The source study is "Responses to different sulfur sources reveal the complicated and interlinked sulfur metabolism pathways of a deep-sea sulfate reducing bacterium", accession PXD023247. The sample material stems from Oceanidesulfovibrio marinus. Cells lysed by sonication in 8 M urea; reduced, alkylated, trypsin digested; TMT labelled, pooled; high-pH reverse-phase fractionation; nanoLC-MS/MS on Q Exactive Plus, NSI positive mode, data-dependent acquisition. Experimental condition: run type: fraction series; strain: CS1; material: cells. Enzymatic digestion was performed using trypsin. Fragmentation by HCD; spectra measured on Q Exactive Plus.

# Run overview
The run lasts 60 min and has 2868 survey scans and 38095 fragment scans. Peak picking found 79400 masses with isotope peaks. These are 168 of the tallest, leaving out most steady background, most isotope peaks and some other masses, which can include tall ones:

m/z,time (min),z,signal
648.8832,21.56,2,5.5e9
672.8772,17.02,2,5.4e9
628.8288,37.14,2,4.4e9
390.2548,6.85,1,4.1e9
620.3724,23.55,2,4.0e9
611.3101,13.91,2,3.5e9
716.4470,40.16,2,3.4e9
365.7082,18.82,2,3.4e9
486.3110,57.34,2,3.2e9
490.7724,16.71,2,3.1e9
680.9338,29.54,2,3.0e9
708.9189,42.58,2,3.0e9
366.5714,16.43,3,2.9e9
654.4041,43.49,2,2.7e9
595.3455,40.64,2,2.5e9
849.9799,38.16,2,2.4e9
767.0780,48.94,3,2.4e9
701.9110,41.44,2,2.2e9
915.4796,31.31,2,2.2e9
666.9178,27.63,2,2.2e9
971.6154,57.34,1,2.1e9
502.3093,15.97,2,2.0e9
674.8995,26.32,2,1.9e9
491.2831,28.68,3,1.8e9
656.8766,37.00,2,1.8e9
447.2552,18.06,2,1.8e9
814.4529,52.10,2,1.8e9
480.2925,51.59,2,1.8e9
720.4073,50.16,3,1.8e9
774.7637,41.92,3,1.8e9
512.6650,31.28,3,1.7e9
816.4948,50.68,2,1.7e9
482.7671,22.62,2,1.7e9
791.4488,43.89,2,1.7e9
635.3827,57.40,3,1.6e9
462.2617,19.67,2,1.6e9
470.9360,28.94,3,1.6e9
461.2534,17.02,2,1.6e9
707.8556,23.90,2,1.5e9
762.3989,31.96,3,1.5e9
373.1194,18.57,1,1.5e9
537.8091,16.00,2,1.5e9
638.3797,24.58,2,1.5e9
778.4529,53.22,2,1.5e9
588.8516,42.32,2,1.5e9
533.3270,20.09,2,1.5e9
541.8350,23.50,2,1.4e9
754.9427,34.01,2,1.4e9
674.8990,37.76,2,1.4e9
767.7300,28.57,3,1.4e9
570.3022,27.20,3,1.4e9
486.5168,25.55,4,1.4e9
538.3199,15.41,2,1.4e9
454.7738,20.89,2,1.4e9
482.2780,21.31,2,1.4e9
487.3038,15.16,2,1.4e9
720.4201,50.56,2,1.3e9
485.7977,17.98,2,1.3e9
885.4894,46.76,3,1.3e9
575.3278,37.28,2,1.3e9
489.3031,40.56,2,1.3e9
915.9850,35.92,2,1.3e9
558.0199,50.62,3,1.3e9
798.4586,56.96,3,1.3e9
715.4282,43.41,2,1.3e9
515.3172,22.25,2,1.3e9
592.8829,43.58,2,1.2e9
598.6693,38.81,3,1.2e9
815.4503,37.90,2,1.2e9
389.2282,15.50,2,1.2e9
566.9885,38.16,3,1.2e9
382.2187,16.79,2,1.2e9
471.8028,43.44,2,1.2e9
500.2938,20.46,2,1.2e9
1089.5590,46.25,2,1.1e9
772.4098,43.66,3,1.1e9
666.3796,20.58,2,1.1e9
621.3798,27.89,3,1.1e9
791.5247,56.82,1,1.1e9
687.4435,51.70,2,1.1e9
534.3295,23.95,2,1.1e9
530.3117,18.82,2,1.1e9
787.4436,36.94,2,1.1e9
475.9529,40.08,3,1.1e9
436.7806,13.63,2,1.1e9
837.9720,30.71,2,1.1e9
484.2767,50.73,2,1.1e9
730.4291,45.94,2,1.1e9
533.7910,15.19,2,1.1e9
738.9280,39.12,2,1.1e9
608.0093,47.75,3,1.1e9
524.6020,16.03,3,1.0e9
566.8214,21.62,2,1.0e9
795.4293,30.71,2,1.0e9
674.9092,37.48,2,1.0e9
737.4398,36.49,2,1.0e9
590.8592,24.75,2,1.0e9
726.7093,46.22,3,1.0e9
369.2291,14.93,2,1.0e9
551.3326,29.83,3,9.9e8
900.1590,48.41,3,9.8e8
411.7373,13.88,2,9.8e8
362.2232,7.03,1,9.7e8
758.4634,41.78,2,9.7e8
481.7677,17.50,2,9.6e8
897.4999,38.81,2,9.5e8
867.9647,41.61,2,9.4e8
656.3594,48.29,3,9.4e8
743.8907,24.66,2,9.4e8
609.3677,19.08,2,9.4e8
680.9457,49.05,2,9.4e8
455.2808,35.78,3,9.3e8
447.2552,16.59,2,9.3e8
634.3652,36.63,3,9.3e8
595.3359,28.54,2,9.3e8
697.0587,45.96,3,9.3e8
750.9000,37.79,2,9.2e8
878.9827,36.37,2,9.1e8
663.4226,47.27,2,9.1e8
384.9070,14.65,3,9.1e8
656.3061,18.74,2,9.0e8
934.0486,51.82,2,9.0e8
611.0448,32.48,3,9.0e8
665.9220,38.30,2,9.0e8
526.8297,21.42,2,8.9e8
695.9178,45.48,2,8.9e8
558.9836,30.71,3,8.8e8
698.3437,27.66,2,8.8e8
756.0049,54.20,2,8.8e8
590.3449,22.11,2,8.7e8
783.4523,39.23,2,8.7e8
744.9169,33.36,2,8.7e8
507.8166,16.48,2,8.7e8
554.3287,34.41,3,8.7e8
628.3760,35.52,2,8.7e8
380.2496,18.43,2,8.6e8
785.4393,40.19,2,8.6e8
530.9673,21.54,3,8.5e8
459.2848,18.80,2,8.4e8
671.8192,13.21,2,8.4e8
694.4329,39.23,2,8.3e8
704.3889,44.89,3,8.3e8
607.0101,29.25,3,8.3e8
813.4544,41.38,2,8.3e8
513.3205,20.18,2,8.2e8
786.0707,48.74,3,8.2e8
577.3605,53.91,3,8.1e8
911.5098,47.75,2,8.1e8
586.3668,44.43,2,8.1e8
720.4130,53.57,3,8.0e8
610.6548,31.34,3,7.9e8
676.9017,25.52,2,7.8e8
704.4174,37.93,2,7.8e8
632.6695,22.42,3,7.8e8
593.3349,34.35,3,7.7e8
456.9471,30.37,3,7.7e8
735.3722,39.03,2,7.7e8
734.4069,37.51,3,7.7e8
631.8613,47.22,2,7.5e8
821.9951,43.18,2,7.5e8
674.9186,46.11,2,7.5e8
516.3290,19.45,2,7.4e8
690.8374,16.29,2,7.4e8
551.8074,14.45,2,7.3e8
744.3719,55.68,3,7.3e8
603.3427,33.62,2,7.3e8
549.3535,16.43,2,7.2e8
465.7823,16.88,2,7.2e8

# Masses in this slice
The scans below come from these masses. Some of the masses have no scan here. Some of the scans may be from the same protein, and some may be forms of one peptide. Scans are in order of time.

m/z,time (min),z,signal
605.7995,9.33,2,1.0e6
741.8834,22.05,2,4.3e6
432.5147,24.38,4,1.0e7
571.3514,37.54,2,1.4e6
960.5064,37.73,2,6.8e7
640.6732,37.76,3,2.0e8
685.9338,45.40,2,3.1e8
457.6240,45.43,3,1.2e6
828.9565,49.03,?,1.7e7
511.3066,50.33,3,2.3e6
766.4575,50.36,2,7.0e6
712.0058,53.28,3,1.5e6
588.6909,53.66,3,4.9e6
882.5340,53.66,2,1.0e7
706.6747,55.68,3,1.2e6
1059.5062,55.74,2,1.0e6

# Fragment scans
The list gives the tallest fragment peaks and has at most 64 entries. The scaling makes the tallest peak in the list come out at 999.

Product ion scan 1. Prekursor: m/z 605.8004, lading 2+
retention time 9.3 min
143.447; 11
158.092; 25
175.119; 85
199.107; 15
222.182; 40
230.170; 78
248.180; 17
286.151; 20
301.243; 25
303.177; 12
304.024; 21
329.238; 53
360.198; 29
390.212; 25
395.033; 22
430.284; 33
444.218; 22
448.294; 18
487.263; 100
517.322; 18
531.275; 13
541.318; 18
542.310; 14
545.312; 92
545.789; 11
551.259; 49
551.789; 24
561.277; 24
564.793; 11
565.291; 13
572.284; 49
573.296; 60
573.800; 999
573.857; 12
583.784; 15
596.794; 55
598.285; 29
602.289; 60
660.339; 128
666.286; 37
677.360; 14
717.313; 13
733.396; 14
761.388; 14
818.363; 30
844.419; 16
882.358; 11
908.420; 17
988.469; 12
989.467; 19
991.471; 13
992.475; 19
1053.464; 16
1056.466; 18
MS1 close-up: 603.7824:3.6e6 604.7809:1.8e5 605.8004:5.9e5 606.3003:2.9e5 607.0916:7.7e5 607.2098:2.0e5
First choice: (tmt)-VTN(deam)DTM(ox)QR
Match probability: 99%
Protein: Penicillin-binding protein activator LpoB (lpoB, A0A6P1ZD18)
Fragment assignments: 175.119 is y1; 303.177 is y2; 551.259 is y4; 666.286 is y5; 882.358 is y7; 329.238 is b1; 430.284 is b2; 545.312 is b3; 660.339 is b4; 761.388 is b5; 908.420 is b6; 158.092 is y1-NH3; 286.151 is y2-NH3; 487.263 is y4-CH4SO; 602.289 is y5-CH4SO; 717.313 is y6-CH4SO; 818.363 is y7-CH4SO; 844.419 is b6-CH4SO; 301.243 is a1; 517.322 is a3; 733.396 is a5; 573.800 is precursor-CH4SO(2+); 596.794 is precursor-H2O(2+); 230.170 is tag ion

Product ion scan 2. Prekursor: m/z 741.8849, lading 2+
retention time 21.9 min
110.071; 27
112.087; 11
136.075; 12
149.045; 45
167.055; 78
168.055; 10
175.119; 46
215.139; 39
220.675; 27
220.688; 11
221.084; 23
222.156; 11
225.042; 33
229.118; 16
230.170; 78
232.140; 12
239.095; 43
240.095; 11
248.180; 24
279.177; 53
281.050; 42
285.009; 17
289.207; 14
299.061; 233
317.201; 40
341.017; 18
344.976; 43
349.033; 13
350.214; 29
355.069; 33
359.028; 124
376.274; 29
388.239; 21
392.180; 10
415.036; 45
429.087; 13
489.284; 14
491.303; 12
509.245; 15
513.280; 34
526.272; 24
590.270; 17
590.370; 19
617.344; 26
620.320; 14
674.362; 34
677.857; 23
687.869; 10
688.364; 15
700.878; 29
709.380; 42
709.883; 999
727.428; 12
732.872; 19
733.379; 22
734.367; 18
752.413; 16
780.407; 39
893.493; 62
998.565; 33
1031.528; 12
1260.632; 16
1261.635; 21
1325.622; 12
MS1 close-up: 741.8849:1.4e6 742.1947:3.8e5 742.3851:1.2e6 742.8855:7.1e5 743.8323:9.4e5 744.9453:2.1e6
First choice: (tmt)-SATQYLPNM(ox)GR
Match probability: 90%
Protein: NADH-quinone oxidoreductase subunit D (nuoD, A0ABX6NP24)
Fragment assignments: 175.119 is y1; 232.140 is y2; 590.270 is y5; 317.201 is b1; 388.239 is b2; 489.284 is b3; 617.344 is b4; 780.407 is b5; 893.493 is b6; 526.272 is y5-CH4SO; 1031.528 is y9-CH4SO; 289.207 is a1; 752.413 is a5; 709.883 is precursor-CH4SO(2+); 732.872 is precursor-H2O(2+); 112.087 is imm R-NH3; 136.075 is imm Y; 230.170 is tag ion; 733.379 is precursor-H2O(2+) 13C

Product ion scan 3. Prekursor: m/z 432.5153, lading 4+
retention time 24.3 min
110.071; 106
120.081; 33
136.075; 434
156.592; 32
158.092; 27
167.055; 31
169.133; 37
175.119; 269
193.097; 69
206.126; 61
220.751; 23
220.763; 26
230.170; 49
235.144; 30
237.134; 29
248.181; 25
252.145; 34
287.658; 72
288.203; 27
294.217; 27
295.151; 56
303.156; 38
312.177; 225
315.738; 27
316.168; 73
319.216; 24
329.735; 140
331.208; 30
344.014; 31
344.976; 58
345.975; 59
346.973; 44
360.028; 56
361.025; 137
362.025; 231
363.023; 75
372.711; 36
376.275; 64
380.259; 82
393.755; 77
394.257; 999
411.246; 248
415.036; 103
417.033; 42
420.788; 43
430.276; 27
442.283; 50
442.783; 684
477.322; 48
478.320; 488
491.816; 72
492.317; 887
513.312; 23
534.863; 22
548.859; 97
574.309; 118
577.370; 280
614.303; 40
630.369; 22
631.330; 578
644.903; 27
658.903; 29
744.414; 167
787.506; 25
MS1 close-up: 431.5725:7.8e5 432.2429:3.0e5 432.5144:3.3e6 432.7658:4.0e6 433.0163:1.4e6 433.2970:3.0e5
First choice: (tmt)-K(tmt)AEPVLGYVHR
Match probability: 99%
Protein: NADH-quinone oxidoreductase subunit D (nuoD, A0ABX6NP24)
Fragment assignments: 175.119 is y1; 312.177 is y2; 156.592 is y2(2+); 411.246 is y3; 206.126 is y3(2+); 574.309 is y4; 287.658 is y4(2+); 631.330 is y5; 316.168 is y5(2+); 744.414 is y6; 372.711 is y6(2+); 294.217 is b1(2+); 329.735 is b2(2+); 787.506 is b3; 394.257 is b3(2+); 442.783 is b4(2+); 492.317 is b5(2+); 548.859 is b6(2+); 577.370 is b7(2+); 658.903 is b8(2+); 158.092 is y1-NH3; 295.151 is y2-NH3; 614.303 is y5-NH3; 237.134 is internal-VH; 110.071 is imm H; 136.075 is imm Y; 230.170 is tag ion

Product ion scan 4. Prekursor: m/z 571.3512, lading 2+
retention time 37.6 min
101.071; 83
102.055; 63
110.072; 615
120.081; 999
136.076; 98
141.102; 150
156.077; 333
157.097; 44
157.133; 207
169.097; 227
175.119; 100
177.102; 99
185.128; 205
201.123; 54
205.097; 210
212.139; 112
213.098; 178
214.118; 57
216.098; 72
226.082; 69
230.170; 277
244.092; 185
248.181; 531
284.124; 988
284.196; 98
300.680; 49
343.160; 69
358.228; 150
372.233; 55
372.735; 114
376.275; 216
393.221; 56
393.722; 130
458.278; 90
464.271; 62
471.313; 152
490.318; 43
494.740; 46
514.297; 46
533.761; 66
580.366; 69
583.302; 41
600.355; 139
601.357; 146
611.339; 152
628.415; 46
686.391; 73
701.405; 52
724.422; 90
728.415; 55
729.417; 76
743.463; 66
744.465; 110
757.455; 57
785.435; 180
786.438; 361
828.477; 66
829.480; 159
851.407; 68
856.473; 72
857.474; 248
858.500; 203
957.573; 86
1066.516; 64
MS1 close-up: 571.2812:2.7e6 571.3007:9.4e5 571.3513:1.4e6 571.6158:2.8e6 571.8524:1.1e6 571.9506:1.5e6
First choice: ALVTENLILR
Match probability: 80%
Protein: NADH-quinone oxidoreductase subunit D (nuoD, A0ABX6NP24), if the peptide is right
Fragment assignments: 175.119 is y1; 628.415 is y5; 757.455 is y6; 858.500 is y7; 957.573 is y8; 185.128 is b2; 284.196 is b3; 157.133 is a2; 102.055 is imm E

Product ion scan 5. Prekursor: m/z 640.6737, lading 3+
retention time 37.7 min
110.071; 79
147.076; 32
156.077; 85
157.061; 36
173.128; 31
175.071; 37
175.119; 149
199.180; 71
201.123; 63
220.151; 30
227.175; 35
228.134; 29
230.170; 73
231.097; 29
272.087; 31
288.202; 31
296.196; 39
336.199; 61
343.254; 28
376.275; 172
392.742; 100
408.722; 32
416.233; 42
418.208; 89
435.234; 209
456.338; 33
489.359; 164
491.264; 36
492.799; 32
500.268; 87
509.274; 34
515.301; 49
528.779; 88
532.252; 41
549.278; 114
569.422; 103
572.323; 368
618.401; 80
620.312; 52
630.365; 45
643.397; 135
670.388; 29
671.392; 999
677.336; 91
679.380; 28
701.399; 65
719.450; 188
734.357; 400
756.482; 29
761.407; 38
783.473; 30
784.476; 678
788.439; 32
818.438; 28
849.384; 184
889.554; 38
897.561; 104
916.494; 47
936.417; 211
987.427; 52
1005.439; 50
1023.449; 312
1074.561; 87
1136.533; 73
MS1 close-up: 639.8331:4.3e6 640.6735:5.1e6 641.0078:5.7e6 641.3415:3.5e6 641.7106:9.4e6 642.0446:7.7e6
First choice: (tmt)-GEVGVLLSSDGGANPYR
Match probability: 99%
Protein: NADH-quinone oxidoreductase subunit D (nuoD, A0ABX6NP24)
Fragment assignments: 175.119 is y1; 435.234 is y3; 549.278 is y4; 620.312 is y5; 677.336 is y6; 734.357 is y7; 849.384 is y8; 936.417 is y9; 1023.449 is y10; 1136.533 is y11; 416.233 is b2; 515.301 is b3; 572.323 is b4; 671.392 is b5; 784.476 is b6; 897.561 is b7; 418.208 is y3-NH3; 532.252 is y4-NH3; 1005.439 is y10-H2O; 643.397 is a5; 756.482 is a6; 147.076 is internal-SS-CO; 157.061 is internal-SS-H2O; 173.128 is internal-LS-CO; 175.071 is internal-SS; 199.180 is internal-LL-CO; 201.123 is internal-LS; 227.175 is internal-LL; 230.170 is tag ion

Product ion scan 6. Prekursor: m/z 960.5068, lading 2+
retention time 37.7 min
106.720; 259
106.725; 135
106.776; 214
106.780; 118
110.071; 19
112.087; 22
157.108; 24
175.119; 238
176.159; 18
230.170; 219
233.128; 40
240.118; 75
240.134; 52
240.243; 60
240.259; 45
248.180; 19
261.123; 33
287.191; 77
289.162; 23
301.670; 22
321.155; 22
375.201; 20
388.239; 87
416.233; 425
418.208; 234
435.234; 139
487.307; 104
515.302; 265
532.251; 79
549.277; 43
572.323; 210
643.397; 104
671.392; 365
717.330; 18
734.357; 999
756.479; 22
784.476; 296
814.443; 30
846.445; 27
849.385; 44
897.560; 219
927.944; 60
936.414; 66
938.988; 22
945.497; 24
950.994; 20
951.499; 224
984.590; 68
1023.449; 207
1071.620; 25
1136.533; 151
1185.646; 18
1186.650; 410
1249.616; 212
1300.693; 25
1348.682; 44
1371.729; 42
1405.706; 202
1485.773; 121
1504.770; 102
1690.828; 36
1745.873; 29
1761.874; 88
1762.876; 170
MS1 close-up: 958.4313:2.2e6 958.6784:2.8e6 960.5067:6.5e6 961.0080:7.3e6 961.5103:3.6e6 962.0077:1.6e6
The same neutral mass as scan 5, at another charge and at about the same time. Shared peaks include scan 5's y1, y3, y4, y7, y8, y9, y10 and y11.
First choice: (tmt)-GEVGVLLSSDGGANPYR
Match probability: 99%
Protein: NADH-quinone oxidoreductase subunit D (nuoD, A0ABX6NP24)
Fragment assignments: 175.119 is y1; 435.234 is y3; 549.277 is y4; 734.357 is y7; 849.385 is y8; 936.414 is y9; 1023.449 is y10; 1136.533 is y11; 1249.616 is y12; 1348.682 is y13; 1405.706 is y14; 1504.770 is y15; 287.191 is b1; 416.233 is b2; 515.302 is b3; 572.323 is b4; 671.392 is b5; 784.476 is b6; 897.560 is b7; 984.590 is b8; 1071.620 is b9; 1186.650 is b10; 1300.693 is b12; 1371.729 is b13; 1485.773 is b14; 1745.873 is b16; 157.108 is y1-H2O; 321.155 is y2-NH3; 418.208 is y3-NH3; 532.251 is y4-NH3; 717.330 is y7-NH3; 388.239 is a2; 487.307 is a3; 643.397 is a5; 756.479 is a6; 951.499 is precursor-H2O(2+); 233.128 is internal-PY-CO; 261.123 is internal-PY; 112.087 is imm R-NH3; 230.170 is tag ion

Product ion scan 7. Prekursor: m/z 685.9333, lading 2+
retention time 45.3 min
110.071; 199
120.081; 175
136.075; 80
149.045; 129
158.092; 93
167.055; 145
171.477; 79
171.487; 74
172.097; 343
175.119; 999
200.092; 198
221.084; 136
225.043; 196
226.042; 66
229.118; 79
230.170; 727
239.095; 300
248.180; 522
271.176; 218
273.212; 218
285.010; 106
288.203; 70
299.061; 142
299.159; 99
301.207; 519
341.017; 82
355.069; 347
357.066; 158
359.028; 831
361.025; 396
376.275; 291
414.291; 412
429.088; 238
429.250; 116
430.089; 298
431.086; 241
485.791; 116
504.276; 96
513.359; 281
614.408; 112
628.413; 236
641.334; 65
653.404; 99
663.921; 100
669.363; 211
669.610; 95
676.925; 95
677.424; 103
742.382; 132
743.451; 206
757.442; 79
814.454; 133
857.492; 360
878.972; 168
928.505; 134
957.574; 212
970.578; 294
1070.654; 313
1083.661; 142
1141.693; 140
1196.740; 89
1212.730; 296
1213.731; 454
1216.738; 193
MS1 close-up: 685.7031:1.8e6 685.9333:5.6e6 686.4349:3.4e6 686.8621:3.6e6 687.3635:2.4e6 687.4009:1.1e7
First choice: (tmt)-ALVTENLILR
Match probability: 99%
Protein: NADH-quinone oxidoreductase subunit D (nuoD, A0ABX6NP24)
Fragment assignments: 175.119 is y1; 288.203 is y2; 628.413 is y5; 957.574 is y8; 1070.654 is y9; 301.207 is b1; 414.291 is b2; 513.359 is b3; 614.408 is b4; 743.451 is b5; 857.492 is b6; 970.578 is b7; 1083.661 is b8; 1196.740 is b9; 158.092 is y1-NH3; 271.176 is y2-NH3; 273.212 is a1; 676.925 is precursor-H2O(2+); 677.424 is precursor-NH3(2+); 230.170 is tag ion

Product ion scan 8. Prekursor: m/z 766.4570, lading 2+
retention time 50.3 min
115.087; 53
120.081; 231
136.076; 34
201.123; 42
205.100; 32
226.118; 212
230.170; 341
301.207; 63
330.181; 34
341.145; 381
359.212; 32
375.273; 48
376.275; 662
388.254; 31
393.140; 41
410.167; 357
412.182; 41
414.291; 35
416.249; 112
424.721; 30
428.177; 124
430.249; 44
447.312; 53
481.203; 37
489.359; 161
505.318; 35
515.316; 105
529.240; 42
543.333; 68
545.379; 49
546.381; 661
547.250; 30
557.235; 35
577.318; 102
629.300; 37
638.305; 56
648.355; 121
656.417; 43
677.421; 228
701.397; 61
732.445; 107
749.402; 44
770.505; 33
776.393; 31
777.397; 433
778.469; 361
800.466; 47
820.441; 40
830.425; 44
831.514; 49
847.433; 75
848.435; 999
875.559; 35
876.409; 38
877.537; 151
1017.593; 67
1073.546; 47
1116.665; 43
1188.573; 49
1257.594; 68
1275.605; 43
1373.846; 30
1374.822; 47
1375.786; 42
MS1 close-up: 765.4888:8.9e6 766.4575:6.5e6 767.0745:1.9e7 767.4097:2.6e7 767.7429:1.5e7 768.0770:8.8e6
First choice: (tmt)-WVWVGAVEK(tmt)
Match probability: 99%
Protein: NADH-quinone oxidoreductase subunit D (nuoD, A0ABX6NP24)
Fragment assignments: 376.275 is y1; 505.318 is y2; 732.445 is y5; 831.514 is y6; 1017.593 is y7; 1116.665 is y8; 416.249 is b1; 515.316 is b2; 701.397 is b3; 800.466 is b4; 388.254 is a1; 230.170 is tag ion

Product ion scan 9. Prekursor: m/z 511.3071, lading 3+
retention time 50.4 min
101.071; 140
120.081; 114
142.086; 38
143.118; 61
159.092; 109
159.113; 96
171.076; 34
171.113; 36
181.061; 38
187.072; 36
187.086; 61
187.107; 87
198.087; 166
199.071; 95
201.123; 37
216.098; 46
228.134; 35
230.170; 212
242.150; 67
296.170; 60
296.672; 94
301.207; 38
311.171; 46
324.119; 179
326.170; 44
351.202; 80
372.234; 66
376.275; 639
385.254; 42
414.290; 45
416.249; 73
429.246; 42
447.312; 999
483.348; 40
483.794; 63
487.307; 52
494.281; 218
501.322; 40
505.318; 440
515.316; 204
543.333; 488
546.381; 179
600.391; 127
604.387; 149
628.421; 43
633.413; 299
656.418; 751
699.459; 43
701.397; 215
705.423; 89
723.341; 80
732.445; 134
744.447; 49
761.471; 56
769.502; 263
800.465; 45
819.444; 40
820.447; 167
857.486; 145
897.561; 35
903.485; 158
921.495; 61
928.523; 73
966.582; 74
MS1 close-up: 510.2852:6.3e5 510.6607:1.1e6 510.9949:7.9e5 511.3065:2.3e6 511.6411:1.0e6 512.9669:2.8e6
Same neutral mass as scan 8, in a different charge state and at about the same time. Recurring here: scan 8's b1, b2, b3, b4, y1, y2 and y5.
First choice: (tmt)-WVWVGAVEK(tmt)
Match probability: 99%
Protein: NADH-quinone oxidoreductase subunit D (nuoD, A0ABX6NP24)
Fragment assignments: 376.275 is y1; 505.318 is y2; 604.387 is y3; 732.445 is y5; 416.249 is b1; 515.316 is b2; 701.397 is b3; 800.465 is b4; 857.486 is b5; 928.523 is b6; 487.307 is y2-H2O; 228.134 is internal-VGA; 159.092 is imm W; 230.170 is tag ion

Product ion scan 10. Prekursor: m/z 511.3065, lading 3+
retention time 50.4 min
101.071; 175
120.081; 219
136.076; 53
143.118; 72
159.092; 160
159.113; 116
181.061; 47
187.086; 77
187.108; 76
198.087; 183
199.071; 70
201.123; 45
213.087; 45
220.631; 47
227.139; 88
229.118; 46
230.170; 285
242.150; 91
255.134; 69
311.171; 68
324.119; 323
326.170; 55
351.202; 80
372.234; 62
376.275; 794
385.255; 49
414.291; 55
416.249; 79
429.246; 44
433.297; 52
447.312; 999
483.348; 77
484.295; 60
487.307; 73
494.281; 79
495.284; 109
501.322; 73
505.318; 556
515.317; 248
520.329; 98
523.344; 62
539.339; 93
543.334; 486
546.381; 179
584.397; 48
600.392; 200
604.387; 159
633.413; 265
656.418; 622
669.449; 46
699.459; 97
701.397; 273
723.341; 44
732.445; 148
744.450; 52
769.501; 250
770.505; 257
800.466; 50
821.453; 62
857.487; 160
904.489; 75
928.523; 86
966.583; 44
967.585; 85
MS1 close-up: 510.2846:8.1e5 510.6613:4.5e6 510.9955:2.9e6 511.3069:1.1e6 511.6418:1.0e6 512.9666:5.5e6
Same neutral mass as scan 8, at another charge and at about the same time. The peaks in common include scan 8's b1, b2, b3, b4, y1, y2 and y5.
First choice: (tmt)-WVWVGAVEK(tmt)
Match probability: 99%
Protein: NADH-quinone oxidoreductase subunit D (nuoD, A0ABX6NP24)
Fragment assignments: 376.275 is y1; 505.318 is y2; 604.387 is y3; 732.445 is y5; 416.249 is b1; 515.317 is b2; 701.397 is b3; 800.466 is b4; 857.487 is b5; 928.523 is b6; 487.307 is y2-H2O; 159.092 is imm W; 230.170 is tag ion

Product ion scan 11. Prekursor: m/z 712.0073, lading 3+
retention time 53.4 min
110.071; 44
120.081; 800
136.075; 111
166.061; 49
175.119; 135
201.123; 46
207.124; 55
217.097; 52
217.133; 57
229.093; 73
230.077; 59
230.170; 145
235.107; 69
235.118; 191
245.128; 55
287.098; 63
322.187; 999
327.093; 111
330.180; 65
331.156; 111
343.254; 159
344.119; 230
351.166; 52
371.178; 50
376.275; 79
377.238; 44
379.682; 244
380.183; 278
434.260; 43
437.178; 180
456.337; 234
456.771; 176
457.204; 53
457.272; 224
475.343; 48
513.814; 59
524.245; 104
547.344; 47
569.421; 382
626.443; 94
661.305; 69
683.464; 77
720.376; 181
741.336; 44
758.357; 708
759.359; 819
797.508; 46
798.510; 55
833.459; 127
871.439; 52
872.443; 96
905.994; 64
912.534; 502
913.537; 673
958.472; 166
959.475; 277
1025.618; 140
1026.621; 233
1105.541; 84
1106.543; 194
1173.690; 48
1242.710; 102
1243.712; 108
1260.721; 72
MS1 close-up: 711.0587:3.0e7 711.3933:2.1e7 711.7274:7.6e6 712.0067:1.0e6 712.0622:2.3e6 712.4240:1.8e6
First choice: (tmt)-LDFDIPFYEEGDAM(ox)AR
Match probability: 90%
Protein: NADH-quinone oxidoreductase subunit D (nuoD, A0ABX6NP24)
Fragment assignments: 175.119 is y1; 343.254 is b1; 720.376 is b4; 833.459 is b5; 120.081 is imm F; 136.075 is imm Y; 230.170 is tag ion

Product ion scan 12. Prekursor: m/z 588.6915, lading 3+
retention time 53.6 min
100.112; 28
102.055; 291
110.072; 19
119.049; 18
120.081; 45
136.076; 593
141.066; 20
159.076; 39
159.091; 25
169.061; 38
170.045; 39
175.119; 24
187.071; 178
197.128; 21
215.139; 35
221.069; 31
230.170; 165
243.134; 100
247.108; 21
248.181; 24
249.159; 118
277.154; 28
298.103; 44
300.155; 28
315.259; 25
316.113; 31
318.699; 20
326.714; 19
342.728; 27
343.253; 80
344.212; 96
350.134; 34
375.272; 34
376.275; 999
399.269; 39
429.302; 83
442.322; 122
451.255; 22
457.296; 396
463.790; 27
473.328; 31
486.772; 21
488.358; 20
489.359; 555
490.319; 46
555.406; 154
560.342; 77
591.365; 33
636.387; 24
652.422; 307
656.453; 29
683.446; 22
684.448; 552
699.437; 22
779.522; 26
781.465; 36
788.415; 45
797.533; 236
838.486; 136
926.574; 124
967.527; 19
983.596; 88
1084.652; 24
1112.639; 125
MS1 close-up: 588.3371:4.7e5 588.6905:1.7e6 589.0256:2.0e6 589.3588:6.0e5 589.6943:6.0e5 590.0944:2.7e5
First choice: (tmt)-IVLELEGEYIK(tmt)
Match probability: 99%
Protein: NADH-quinone oxidoreductase subunit D (nuoD, A0ABX6NP24)
Fragment assignments: 376.275 is y1; 489.359 is y2; 652.422 is y3; 326.714 is y3(2+); 781.465 is y4; 838.486 is y5; 967.527 is y6; 343.253 is b1; 442.322 is b2; 555.406 is b3; 684.448 is b4; 797.533 is b5; 926.574 is b6; 983.596 is b7; 1112.639 is b8; 779.522 is b5-H2O; 315.259 is a1; 656.453 is a4; 159.076 is internal-EG-CO; 169.061 is internal-EG-H2O; 187.071 is internal-EG; 215.139 is internal-LE-CO; 243.134 is internal-LE; 249.159 is internal-YI-CO; 277.154 is internal-YI; 298.103 is internal-EGE-H2O; 300.155 is internal-LEG; 316.113 is internal-EGE; 350.134 is internal-GEY; 102.055 is imm E; 136.076 is imm Y; 230.170 is tag ion

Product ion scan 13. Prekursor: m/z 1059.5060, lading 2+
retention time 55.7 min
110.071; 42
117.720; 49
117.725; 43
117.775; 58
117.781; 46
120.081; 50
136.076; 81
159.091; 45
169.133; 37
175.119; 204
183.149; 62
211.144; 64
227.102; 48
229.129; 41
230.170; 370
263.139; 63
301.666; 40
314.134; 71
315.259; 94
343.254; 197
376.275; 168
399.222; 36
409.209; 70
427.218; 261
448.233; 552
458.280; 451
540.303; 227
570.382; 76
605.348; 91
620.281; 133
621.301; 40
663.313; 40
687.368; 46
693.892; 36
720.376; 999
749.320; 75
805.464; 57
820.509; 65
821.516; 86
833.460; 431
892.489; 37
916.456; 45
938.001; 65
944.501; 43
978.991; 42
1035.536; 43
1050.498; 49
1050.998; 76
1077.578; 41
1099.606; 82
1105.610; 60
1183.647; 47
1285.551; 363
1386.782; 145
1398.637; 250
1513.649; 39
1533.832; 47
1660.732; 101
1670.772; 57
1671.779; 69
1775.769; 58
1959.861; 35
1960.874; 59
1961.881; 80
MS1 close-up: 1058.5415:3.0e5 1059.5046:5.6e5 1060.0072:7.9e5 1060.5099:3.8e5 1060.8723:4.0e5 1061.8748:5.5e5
Against scan 11, this peptide measures about 16.00 Da lighter. The peaks in common include scan 11's b1, b4, b5 and y1.
First choice: (tmt)-LDFDIPFYEEGDAMAR
Match probability: 99%
Protein: NADH-quinone oxidoreductase subunit D (nuoD, A0ABX6NP24)
Fragment assignments: 175.119 is y1; 448.233 is y4; 620.281 is y6; 749.320 is y7; 1285.551 is y11; 1398.637 is y12; 1513.649 is y13; 1660.732 is y14; 1775.769 is y15; 343.254 is b1; 458.280 is b2; 605.348 is b3; 720.376 is b4; 833.460 is b5; 1077.578 is b7; 1670.772 is b12; 229.129 is y2-NH3; 315.259 is a1; 805.464 is a5; 1050.498 is precursor-H2O(2+); 1050.998 is precursor-NH3(2+); 183.149 is internal-IP-CO; 211.144 is internal-IP; 120.081 is imm F; 136.076 is imm Y; 230.170 is tag ion; 1671.779 is b12 13C

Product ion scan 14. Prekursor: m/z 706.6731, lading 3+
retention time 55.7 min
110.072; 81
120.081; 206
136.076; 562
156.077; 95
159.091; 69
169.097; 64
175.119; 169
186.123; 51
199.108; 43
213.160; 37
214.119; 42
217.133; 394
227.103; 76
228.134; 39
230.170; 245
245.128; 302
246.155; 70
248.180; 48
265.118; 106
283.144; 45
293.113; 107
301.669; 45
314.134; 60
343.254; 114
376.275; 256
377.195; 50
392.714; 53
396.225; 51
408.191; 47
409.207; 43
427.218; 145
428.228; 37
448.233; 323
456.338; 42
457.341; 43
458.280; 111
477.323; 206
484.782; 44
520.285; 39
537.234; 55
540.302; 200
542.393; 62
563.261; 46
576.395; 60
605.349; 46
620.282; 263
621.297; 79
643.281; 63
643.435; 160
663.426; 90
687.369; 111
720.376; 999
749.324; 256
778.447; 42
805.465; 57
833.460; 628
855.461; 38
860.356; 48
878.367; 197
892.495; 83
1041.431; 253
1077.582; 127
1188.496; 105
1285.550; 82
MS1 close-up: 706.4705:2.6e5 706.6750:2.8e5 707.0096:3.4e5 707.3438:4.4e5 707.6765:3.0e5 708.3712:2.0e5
The same neutral mass as scan 13, at another charge and at about the same time. Shared peaks include that scan's b4, b5, b7, y1, y4, y6, y7 and y11.
First choice: (tmt)-LDFDIPFYEEGDAMAR
Match probability: 99%
Protein: NADH-quinone oxidoreductase subunit D (nuoD, A0ABX6NP24)
Fragment assignments: 175.119 is y1; 246.155 is y2; 377.195 is y3; 448.233 is y4; 563.261 is y5; 620.282 is y6; 749.324 is y7; 878.367 is y8; 1041.431 is y9; 1188.496 is y10; 1285.550 is y11; 643.281 is y11(2+); 343.254 is b1; 458.280 is b2; 605.349 is b3; 720.376 is b4; 833.460 is b5; 1077.582 is b7; 860.356 is y8-H2O; 805.465 is a5; 217.133 is internal-PF-CO; 245.128 is internal-PF; 265.118 is internal-YE-CO; 293.113 is internal-YE; 408.191 is internal-PFY; 537.234 is internal-PFYE; 120.081 is imm F; 136.076 is imm Y; 230.170 is tag ion

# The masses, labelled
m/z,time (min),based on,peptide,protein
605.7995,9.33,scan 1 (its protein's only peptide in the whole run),(tmt)-VTN(deam)DTM(ox)QR,lpoB (rests on one peptide)
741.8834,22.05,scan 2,(tmt)-SATQYLPNM(ox)GR,nuoD
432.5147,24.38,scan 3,(tmt)-K(tmt)AEPVLGYVHR,nuoD
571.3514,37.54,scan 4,ALVTENLILR (uncertain),"nuoD, if the peptide is right"
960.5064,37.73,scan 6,(tmt)-GEVGVLLSSDGGANPYR,nuoD
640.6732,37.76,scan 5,(tmt)-GEVGVLLSSDGGANPYR,nuoD
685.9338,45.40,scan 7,(tmt)-ALVTENLILR,nuoD
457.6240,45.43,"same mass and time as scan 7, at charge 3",(tmt)-ALVTENLILR,nuoD
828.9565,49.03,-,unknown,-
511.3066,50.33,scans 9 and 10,(tmt)-WVWVGAVEK(tmt),nuoD
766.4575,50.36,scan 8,(tmt)-WVWVGAVEK(tmt),nuoD
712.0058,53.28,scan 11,(tmt)-LDFDIPFYEEGDAM(ox)AR,nuoD
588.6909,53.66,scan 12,(tmt)-IVLELEGEYIK(tmt),nuoD
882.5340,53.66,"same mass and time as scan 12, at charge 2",(tmt)-IVLELEGEYIK(tmt),nuoD
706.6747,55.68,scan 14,(tmt)-LDFDIPFYEEGDAMAR,nuoD
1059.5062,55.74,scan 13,(tmt)-LDFDIPFYEEGDAMAR,nuoD

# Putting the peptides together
- Scans 2, 3, 5, 6, 7, 8, 9, 10, 11, 12, 13 and 14: 7 peptides of NADH-quinone oxidoreductase subunit D (nuoD, A0ABX6NP24). These scans cover residues 61-82, 92-102, 113-121, 224-233, 278-293 and 348-364 of its 406 residues. Scan 4 may belong here too.